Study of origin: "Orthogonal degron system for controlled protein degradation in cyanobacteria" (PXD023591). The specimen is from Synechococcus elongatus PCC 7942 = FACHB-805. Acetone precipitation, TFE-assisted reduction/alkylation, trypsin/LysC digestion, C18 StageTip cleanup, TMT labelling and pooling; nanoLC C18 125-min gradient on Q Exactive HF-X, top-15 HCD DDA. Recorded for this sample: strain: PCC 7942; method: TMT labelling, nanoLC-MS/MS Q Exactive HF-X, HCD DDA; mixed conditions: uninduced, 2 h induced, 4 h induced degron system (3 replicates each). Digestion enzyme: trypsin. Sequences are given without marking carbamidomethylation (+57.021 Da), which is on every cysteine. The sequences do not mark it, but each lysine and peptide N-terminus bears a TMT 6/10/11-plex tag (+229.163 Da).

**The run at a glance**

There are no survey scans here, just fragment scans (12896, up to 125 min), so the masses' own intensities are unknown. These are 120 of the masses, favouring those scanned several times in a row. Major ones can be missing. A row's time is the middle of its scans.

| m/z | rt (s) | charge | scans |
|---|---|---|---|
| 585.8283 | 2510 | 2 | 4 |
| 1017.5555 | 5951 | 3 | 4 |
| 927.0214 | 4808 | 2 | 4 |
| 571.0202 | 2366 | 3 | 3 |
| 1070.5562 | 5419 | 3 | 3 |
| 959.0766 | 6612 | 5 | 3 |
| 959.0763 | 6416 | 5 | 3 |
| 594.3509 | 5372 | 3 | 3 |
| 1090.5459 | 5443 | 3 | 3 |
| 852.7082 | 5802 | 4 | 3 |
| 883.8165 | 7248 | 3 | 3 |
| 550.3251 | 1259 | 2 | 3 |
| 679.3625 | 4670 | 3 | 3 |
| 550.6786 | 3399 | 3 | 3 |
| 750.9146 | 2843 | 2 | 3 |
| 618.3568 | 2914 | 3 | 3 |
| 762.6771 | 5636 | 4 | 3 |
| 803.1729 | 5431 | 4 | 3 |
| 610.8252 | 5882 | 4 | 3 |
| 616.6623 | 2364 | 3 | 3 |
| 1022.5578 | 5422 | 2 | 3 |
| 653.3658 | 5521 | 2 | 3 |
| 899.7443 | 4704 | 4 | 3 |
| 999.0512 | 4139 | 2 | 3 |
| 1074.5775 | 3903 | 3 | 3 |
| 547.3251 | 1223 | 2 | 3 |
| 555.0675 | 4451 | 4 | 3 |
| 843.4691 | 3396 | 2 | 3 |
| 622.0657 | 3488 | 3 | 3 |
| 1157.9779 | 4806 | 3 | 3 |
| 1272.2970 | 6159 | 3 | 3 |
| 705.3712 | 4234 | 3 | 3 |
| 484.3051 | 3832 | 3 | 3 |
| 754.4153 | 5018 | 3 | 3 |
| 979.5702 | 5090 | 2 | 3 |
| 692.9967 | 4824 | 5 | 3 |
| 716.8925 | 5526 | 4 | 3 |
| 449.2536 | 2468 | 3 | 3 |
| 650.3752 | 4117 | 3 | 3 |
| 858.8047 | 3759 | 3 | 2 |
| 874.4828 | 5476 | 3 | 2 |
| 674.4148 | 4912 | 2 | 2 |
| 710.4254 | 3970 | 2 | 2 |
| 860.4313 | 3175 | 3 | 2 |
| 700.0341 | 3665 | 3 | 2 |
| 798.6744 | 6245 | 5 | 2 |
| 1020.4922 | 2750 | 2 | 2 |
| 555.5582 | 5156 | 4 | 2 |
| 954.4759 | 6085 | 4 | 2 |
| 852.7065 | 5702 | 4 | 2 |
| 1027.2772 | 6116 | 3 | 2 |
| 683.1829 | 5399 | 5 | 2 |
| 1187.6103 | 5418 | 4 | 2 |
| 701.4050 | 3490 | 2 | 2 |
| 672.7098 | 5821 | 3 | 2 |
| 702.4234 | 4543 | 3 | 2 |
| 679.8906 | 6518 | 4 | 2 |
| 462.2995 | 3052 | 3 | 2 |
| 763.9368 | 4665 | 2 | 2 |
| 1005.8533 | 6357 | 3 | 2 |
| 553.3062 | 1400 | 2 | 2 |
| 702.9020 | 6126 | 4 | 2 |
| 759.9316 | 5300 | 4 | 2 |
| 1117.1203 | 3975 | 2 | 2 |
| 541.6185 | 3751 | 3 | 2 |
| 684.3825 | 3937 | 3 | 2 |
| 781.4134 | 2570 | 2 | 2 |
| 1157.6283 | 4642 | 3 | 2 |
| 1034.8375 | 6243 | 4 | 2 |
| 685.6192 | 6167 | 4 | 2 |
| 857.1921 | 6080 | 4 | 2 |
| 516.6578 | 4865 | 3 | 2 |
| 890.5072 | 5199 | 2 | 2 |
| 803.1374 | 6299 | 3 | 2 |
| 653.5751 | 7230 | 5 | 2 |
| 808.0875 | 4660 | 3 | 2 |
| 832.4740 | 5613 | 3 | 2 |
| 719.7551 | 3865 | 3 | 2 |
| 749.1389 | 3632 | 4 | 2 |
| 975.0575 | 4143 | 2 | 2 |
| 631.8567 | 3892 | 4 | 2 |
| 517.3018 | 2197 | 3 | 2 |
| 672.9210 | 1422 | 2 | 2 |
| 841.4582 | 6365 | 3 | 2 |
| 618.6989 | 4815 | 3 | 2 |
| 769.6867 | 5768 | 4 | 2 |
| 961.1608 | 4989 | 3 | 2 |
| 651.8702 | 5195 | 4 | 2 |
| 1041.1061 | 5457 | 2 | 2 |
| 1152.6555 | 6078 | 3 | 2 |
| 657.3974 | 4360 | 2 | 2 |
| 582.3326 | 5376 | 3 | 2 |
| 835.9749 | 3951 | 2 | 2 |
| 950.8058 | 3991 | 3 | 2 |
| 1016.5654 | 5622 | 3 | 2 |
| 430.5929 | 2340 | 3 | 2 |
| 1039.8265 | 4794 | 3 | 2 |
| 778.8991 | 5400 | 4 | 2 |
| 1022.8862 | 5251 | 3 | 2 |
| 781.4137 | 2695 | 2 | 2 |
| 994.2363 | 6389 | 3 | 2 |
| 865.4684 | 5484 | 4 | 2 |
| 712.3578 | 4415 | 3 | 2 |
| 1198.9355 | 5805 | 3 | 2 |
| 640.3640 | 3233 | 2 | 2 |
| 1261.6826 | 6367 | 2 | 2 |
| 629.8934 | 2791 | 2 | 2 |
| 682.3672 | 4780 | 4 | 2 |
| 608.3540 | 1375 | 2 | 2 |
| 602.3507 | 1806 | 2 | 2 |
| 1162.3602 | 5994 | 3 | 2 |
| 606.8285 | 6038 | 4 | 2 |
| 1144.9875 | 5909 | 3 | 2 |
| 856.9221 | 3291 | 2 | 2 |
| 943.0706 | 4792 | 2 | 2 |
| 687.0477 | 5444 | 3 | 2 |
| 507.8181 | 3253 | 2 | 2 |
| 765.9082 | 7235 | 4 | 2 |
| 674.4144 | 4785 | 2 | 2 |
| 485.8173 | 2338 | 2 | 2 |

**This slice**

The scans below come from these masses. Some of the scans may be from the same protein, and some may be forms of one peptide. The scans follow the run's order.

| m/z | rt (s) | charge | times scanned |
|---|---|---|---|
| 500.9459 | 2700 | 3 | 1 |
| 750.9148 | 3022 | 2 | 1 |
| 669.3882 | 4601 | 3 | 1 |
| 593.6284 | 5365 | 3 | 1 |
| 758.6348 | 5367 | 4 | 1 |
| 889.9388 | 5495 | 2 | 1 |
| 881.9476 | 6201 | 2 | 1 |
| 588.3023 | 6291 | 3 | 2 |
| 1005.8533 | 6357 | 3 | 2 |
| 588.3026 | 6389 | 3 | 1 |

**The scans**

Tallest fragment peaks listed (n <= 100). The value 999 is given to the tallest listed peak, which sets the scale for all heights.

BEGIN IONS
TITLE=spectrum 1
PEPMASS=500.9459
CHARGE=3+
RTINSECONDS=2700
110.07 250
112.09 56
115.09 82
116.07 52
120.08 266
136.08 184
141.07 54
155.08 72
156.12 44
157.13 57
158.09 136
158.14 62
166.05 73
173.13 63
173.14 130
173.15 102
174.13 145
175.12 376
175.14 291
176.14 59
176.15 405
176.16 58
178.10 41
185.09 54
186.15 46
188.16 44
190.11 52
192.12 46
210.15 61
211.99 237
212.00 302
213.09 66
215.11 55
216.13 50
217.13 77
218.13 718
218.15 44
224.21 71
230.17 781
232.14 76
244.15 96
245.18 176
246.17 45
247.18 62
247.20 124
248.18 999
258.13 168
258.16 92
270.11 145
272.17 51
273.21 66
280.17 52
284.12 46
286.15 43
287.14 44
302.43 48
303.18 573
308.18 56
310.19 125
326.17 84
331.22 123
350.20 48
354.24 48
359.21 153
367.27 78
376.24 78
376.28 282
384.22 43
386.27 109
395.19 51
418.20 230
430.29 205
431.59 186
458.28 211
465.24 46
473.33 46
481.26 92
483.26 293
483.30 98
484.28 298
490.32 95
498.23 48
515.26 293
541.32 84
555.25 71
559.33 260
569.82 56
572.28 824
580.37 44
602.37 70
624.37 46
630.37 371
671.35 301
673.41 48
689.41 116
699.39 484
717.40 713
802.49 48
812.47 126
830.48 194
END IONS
Peak identities:
mz,ion
572.28,y6
230.17,whole tag
717.40,b5
303.18,y3
699.39,b5-H2O
175.12,y1
630.37,b4
671.35,y7
515.26,y5
559.33,b3
418.20,y4
458.28,b2
430.29,a2
830.48,b6
258.13,y5++
359.21,b1
270.11,int. GPD
158.09,y1-NH3
812.47,b6-H2O
331.22,a1
689.41,a5
541.32,b3-H2O
232.14,y2
555.25,y6-NH3
602.37,a4
112.09,imm. R-NH3
215.11,y2-NH3
802.49,a6
498.23,y5-NH3
284.12,int. PDA
286.15,y3-NH3
Possible identities: {"EVTASLVGPDAGR": "99%"}
Source protein: Allophycocyanin beta chain (apcB, P06113)

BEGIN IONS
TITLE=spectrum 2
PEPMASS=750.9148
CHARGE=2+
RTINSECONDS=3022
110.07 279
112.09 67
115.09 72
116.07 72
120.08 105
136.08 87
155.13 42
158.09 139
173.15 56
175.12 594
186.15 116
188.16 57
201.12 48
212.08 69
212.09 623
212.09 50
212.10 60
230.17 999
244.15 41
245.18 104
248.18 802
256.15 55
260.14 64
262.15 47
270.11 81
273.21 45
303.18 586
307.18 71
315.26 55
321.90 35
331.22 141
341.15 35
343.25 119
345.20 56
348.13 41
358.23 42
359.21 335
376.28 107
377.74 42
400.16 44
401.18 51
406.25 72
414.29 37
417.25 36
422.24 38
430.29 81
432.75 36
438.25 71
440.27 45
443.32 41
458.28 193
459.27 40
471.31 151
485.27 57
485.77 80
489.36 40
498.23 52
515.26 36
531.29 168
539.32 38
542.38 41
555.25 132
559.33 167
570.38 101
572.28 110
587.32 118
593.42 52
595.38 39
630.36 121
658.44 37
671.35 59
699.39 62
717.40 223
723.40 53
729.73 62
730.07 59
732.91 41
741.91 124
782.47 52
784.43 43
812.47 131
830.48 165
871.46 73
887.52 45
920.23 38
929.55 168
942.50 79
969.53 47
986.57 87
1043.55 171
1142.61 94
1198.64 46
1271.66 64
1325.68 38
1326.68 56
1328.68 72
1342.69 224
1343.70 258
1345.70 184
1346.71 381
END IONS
The same neutral mass as scan 1, at another charge, but 5 min later. Shared peaks include that scan's b4, b5, b6, y1, y3, y5, y6 and y7.
Peak identities:
mz,ion
230.17,whole tag
175.12,y1
303.18,y3
359.21,b1
717.40,b5
458.28,b2
1043.55,y11
929.55,b7
559.33,b3
830.48,b6
331.22,a1
158.09,y1-NH3
555.25,y6-NH3
812.47,b6-H2O
741.91,precursor-H2O++
630.36,b4
572.28,y6
1142.61,y12
986.57,b8
270.11,int. GPD
430.29,a2
942.50,y10
871.46,y9
112.09,imm. R-NH3
699.39,b5-H2O
671.35,y7
498.23,y5-NH3
401.18,y4-NH3
1198.64,b10
440.27,b2-H2O
784.43,y8
515.26,y5
341.15,int. GPDA
Possible identities: {"EVTASLVGPDAGR": "99%"}
Source protein: Allophycocyanin beta chain (apcB, P06113)

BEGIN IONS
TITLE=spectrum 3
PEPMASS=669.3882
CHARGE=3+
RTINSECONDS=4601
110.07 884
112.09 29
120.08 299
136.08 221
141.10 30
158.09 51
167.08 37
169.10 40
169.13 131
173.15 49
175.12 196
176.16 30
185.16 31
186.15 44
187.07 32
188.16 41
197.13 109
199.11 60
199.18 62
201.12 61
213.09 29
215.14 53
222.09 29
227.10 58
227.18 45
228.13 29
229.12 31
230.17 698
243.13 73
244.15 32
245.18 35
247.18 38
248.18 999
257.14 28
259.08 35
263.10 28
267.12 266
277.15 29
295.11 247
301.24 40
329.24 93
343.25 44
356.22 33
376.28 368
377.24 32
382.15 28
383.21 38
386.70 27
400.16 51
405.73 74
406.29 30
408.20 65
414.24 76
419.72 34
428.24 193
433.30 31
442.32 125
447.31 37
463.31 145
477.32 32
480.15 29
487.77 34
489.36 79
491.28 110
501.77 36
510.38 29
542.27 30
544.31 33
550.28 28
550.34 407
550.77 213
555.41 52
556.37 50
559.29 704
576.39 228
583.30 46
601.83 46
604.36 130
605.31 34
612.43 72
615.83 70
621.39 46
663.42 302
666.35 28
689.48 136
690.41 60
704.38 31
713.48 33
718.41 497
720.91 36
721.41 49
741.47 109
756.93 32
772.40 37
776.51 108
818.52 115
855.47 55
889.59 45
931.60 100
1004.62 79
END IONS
Peak identities:
mz,ion
110.07,imm. H
559.29,b7++
230.17,whole tag
718.41,b4
550.34,y3
376.28,y1
663.42,y4
120.08,imm. F
550.77,b7-NH3++
428.24,b5++
463.31,y2
604.36,b3
491.28,b2
776.51,y5
1004.62,y7
615.83,b8++
199.18,int. LL-CO
201.12,int. IS
690.41,a4
855.47,b5
400.16,int. HFD
227.18,int. LL
889.59,y6
501.77,b6++
419.72,b5-NH3++
377.24,b1
229.12,int. DL
228.13,int. NL
263.10,int. FD
550.28,b7-H2O++
Possible identities: {"FNLNHFDLLISSK": "99%"}
Source protein: Glycosyltransferase (Synpcc7942_1901, Q31LY8)

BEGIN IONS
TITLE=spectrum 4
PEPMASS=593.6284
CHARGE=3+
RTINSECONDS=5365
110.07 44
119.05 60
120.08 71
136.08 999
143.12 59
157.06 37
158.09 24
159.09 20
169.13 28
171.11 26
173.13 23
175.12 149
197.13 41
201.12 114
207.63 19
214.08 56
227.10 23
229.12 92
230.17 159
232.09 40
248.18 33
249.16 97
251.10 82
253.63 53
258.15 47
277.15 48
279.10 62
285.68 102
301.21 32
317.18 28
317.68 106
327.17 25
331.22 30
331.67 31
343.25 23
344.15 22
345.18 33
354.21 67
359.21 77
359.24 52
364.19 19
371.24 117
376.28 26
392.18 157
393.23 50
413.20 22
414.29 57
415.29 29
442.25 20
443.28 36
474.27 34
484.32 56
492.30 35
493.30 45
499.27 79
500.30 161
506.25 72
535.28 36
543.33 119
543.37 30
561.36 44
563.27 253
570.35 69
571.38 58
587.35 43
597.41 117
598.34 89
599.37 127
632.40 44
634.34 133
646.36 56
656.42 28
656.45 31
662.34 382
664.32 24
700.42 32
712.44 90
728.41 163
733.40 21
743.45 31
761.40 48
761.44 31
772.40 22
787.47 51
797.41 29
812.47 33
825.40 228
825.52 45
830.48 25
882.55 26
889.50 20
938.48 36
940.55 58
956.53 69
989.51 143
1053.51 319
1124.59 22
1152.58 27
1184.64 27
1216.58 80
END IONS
Peak identities:
mz,ion
136.08,imm. Y
662.34,b4
1053.51,b7
563.27,b3
825.40,b5
230.17,whole tag
392.18,int. YLD
989.51,b7-CH4SO
634.34,a4
201.12,y2-H2O
598.34,b4-CH4SO
1216.58,b8
499.27,b3-CH4SO
359.21,b1
506.25,b2
214.08,int. SSG-H2O
258.15,y3-H2O
232.09,int. SSG
938.48,b6
535.28,a3
345.18,y4-H2O
331.22,a1
797.41,a5
1152.58,b8-CH4SO
442.25,b2-CH4SO
364.19,int. YIS
Possible identities: {"EM(ox)GVYLDYISSGLS": "99%"}
Source protein: Allophycocyanin beta chain (apcB, P06113)
Further peaks fit a co-eluting peptide: GGVGVELDLDLIPVR, charge 3, m/z 594.35; its peaks: y1 175.12, y3 371.24, b3 443.28, y4 484.32, b4 500.30, y5 597.41, b5 599.37, y6 712.44, b6 728.41, y7 825.52, y8 940.55, b8 956.53, b10 1184.64

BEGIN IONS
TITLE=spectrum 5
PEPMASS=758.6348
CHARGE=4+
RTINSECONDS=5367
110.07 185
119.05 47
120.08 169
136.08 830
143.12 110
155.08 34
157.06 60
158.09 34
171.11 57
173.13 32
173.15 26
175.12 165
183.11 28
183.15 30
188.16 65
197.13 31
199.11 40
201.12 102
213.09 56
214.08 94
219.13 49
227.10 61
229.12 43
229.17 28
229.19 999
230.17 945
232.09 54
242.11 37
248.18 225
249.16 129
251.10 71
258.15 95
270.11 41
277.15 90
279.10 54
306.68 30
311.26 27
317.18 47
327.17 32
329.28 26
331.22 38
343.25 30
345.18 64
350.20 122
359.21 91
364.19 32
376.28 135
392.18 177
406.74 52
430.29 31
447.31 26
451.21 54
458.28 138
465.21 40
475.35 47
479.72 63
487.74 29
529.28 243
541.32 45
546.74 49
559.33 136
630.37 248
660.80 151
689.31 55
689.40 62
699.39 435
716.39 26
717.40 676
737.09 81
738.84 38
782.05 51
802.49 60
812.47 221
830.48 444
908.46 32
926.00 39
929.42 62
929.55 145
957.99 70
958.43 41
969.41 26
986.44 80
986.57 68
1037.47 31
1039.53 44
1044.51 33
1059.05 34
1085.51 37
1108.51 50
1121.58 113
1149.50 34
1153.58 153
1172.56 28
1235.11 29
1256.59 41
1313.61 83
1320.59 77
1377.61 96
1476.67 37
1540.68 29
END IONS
Against scan 1, the neutral mass is about 1530.69 Da heavier. Recurring here: scan 1's b1, b2, b3, b4, b5 and b6.
Peak identities:
mz,ion
230.17,whole tag
136.08,imm. Y
717.40,b5
830.48,b6
699.39,b5-H2O
630.37,b4
812.47,b6-H2O
392.18,int. YLD
1153.58,b20++
929.55,b7
458.28,b2
559.33,b3
201.12,y2-H2O
258.15,y3-H2O
214.08,int. SSG-H2O
359.21,b1
957.99,b17++
986.57,b8
345.18,y4-H2O
689.40,a5
802.49,a6
232.09,int. SSG
219.13,y2
541.32,b3-H2O
1039.53,b18++
270.11,int. GPD
331.22,a1
908.46,b16++
364.19,int. YIS
430.29,a2
1235.11,b21++
Possible identities: {"EVTASLVGPDAGREM(ox)GVYLDYISSGLS": "99%"}
Source protein: Allophycocyanin beta chain (apcB, P06113)

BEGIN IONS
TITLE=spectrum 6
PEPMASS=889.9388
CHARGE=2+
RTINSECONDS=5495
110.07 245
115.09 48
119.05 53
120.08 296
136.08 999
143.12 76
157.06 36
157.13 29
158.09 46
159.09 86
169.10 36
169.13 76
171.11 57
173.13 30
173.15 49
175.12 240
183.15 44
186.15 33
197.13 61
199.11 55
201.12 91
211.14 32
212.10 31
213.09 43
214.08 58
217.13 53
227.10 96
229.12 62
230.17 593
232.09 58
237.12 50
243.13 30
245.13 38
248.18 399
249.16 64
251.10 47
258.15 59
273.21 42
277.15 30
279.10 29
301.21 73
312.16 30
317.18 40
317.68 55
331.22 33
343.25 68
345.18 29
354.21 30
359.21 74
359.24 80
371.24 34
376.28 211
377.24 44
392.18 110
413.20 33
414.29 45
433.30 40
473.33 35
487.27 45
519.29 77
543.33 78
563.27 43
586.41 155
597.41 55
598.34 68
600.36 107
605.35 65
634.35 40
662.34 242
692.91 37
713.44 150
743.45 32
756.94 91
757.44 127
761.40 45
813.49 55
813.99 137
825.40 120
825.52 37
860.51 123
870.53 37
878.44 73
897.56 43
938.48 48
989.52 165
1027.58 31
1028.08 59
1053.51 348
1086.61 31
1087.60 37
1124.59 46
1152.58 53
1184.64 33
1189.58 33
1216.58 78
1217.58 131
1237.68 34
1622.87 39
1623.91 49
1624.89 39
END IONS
Same neutral mass as scan 4, at another charge, but 2 min later. The peaks in common include scan 4's b1, b3, b4, b5, b6, b7 and b8.
Peak identities:
mz,ion
136.08,imm. Y
230.17,whole tag
1053.51,b7
662.34,b4
989.52,b7-CH4SO
825.40,b5
392.18,int. YLD
201.12,y2-H2O
1216.58,b8
359.21,b1
598.34,b4-CH4SO
258.15,y3-H2O
232.09,int. SSG
214.08,int. SSG-H2O
1152.58,b8-CH4SO
938.48,b6
761.40,b5-CH4SO
563.27,b3
634.35,a4
331.22,a1
345.18,y4-H2O
Possible identities: {"EM(ox)GVYLDYISSGLS": "99%"}
Source protein: Allophycocyanin beta chain (apcB, P06113)

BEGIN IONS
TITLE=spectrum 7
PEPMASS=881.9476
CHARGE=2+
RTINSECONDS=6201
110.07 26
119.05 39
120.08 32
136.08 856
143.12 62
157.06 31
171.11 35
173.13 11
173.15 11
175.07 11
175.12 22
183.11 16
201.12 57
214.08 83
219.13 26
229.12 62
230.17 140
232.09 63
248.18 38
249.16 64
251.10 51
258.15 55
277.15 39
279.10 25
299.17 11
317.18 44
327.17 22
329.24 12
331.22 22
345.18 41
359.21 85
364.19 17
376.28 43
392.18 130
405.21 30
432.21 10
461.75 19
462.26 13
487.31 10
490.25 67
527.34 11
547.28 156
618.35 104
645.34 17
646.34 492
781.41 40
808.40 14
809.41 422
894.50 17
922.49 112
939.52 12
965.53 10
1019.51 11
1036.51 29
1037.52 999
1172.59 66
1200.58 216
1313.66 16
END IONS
Compared with scan 6, this peptide measures about 15.98 Da lighter. Shared peaks include scan 6's b1. Moved by the same mass: scan 6's b3 to 547.28, b4 to 646.34, b5 to 809.41, b6 to 922.49, b7 to 1037.52.
Peak identities:
mz,ion
1037.52,b7
136.08,imm. Y
646.34,b4
809.41,b5
1200.58,b8
547.28,b3
230.17,whole tag
392.18,int. YLD
922.49,b6
618.35,a4
359.21,b1
214.08,int. SSG-H2O
490.25,b2
1172.59,a8
249.16,int. YL-CO
232.09,int. SSG
143.12,int. GL-CO
229.12,int. LD
201.12,y2-H2O
258.15,y3-H2O
251.10,int. DY-CO
345.18,y4-H2O
781.41,a5
277.15,int. YL
171.11,int. GL
157.06,int. SS-H2O
219.13,y2
279.10,int. DY
331.22,a1
364.19,int. YIS
894.50,a6
1313.66,b9
462.26,a2
175.07,int. SS
1019.51,b7-H2O
432.21,y5-H2O
Possible identities: {"EMGVYLDYISSGLS": "99%"}
Source protein: Allophycocyanin beta chain (apcB, P06113)

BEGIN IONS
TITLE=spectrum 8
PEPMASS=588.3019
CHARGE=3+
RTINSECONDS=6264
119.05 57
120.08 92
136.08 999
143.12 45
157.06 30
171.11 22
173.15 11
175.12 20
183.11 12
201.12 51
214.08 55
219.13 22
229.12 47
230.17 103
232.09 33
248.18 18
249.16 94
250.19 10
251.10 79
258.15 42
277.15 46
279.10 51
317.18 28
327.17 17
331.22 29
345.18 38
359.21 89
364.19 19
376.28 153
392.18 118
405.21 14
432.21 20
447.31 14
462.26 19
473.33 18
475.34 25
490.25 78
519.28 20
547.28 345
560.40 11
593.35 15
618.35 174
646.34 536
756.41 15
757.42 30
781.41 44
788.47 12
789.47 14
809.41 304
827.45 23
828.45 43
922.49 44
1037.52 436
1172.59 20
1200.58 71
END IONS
The same neutral mass as scan 7, in a different charge state. The peaks in common include scan 7's b2, b3, b4, b5, b6, b7, b8 and y2.
Peak identities:
mz,ion
136.08,imm. Y
646.34,b4
1037.52,b7
547.28,b3
809.41,b5
618.35,a4
392.18,int. YLD
230.17,whole tag
249.16,int. YL-CO
359.21,b1
251.10,int. DY-CO
490.25,b2
1200.58,b8
214.08,int. SSG-H2O
279.10,int. DY
201.12,y2-H2O
229.12,int. LD
277.15,int. YL
143.12,int. GL-CO
922.49,b6
781.41,a5
258.15,y3-H2O
345.18,y4-H2O
232.09,int. SSG
331.22,a1
219.13,y2
171.11,int. GL
519.28,a3
1172.59,a8
432.21,y5-H2O
364.19,int. YIS
462.26,a2
Possible identities: {"EMGVYLDYISSGLS": "99%"}
Source protein: Allophycocyanin beta chain (apcB, P06113)

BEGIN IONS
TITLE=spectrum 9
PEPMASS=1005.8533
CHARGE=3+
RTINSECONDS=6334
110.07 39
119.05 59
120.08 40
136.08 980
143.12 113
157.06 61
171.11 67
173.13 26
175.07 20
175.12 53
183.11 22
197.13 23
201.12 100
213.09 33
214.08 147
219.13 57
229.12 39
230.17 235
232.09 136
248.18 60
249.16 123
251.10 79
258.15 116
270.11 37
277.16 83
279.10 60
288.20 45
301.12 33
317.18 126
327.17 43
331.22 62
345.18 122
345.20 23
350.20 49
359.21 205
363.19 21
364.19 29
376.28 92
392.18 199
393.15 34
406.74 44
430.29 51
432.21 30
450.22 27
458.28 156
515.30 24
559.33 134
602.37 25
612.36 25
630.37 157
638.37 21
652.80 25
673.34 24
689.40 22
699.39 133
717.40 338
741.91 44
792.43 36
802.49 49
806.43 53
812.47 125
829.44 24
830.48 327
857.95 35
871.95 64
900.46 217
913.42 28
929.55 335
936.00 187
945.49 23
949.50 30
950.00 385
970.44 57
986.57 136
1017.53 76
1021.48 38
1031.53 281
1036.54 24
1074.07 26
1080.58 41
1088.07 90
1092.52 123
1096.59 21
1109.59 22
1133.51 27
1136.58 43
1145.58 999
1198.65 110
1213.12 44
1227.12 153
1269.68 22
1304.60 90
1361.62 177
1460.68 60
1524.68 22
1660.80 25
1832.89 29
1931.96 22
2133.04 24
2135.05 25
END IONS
Relative to scan 5, this peptide measures about 15.97 Da lighter. The peaks in common include that scan's b2, b3, b4, b5, b6, b7, b8 and y2. Shifted by that mass, divided by the ion's charge: that scan's b16++ to 900.46, b17++ to 950.00, b18++ to 1031.53, b20++ to 1145.58, b21++ to 1227.12.
Peak identities:
mz,ion
1145.58,b20++
136.08,imm. Y
950.00,b17++
717.40,b5
929.55,b7
830.48,b6
1031.53,b18++
230.17,whole tag
900.46,b16++
359.21,b1
392.18,int. YLD
630.37,b4
458.28,b2
1227.12,b21++
214.08,int. SSG-H2O
986.57,b8
232.09,int. SSG
559.33,b3
699.39,b5-H2O
812.47,b6-H2O
249.16,int. YL-CO
345.18,y4-H2O
258.15,y3-H2O
143.12,int. GL-CO
1198.65,b10
201.12,y2-H2O
1088.07,b19++
277.16,int. YL
251.10,int. DY-CO
171.11,int. GL
871.95,b15++
331.22,a1
157.06,int. SS-H2O
279.10,int. DY
219.13,y2
806.43,b14++
430.29,a2
802.49,a6
741.91,b13++
1136.58,b20-H2O++
229.12,int. LD
270.11,int. GPD
213.09,int. PD
432.21,y5-H2O
364.19,int. YIS
450.22,y5
602.37,a4
612.36,b4-H2O
1269.68,b11
689.40,a5
363.19,y4
175.07,int. SS
Possible identities: {"EVTASLVGPDAGREMGVYLDYISSGLS": "90%"}
Source protein: Allophycocyanin beta chain (apcB, P06113)

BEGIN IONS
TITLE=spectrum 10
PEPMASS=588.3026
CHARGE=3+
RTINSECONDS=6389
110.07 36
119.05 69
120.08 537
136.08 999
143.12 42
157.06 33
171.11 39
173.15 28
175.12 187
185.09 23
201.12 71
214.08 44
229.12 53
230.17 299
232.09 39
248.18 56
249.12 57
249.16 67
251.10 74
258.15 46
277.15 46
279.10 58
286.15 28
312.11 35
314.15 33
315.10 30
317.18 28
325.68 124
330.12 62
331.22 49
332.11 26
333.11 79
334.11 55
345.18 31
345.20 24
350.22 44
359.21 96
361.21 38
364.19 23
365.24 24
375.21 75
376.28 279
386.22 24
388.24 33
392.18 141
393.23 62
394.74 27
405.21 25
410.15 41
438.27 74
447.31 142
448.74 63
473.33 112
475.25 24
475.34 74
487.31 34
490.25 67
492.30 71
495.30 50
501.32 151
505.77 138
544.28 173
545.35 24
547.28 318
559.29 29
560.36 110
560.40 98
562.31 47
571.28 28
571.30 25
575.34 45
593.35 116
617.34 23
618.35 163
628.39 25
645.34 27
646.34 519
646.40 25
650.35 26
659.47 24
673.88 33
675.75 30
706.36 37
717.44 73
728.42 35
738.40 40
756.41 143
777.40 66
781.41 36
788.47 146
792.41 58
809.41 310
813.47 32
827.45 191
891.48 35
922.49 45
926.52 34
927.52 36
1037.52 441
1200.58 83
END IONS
Same precursor as scan 8, but 2 min later. Recurring here: scan 8's b1, b2, b3, b4, b5, b6, b7 and b8.
Peak identities:
mz,ion
136.08,imm. Y
646.34,b4
1037.52,b7
547.28,b3
809.41,b5
230.17,whole tag
618.35,a4
392.18,int. YLD
359.21,b1
1200.58,b8
201.12,y2-H2O
490.25,b2
331.22,a1
258.15,y3-H2O
922.49,b6
214.08,int. SSG-H2O
232.09,int. SSG
781.41,a5
345.18,y4-H2O
364.19,int. YIS
Possible identities: {"EMGVYLDYISSGLS": "90%"}
Source protein: Allophycocyanin beta chain (apcB, P06113)

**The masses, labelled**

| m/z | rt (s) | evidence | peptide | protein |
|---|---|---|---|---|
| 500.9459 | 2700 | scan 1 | EVTASLVGPDAGR | apcB |
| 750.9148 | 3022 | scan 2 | EVTASLVGPDAGR | apcB |
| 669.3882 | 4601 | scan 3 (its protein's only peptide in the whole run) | FNLNHFDLLISSK | Glycosyltransferase (Q31LY8) (rests on one peptide) |
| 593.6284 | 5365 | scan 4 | EM(ox)GVYLDYISSGLS | apcB |
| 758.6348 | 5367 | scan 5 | EVTASLVGPDAGREM(ox)GVYLDYISSGLS | apcB |
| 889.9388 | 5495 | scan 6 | EM(ox)GVYLDYISSGLS | apcB |
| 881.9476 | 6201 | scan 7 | EMGVYLDYISSGLS | apcB |
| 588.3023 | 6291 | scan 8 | EMGVYLDYISSGLS | apcB |
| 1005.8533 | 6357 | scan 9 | EVTASLVGPDAGREMGVYLDYISSGLS | apcB |
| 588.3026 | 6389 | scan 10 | EMGVYLDYISSGLS | apcB |

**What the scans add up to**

- Scans 1, 2, 4, 5, 6, 7, 8, 9 and 10: 3 peptides of Allophycocyanin beta chain (apcB, P06113). These scans cover residues 135-161 of its 161 residues.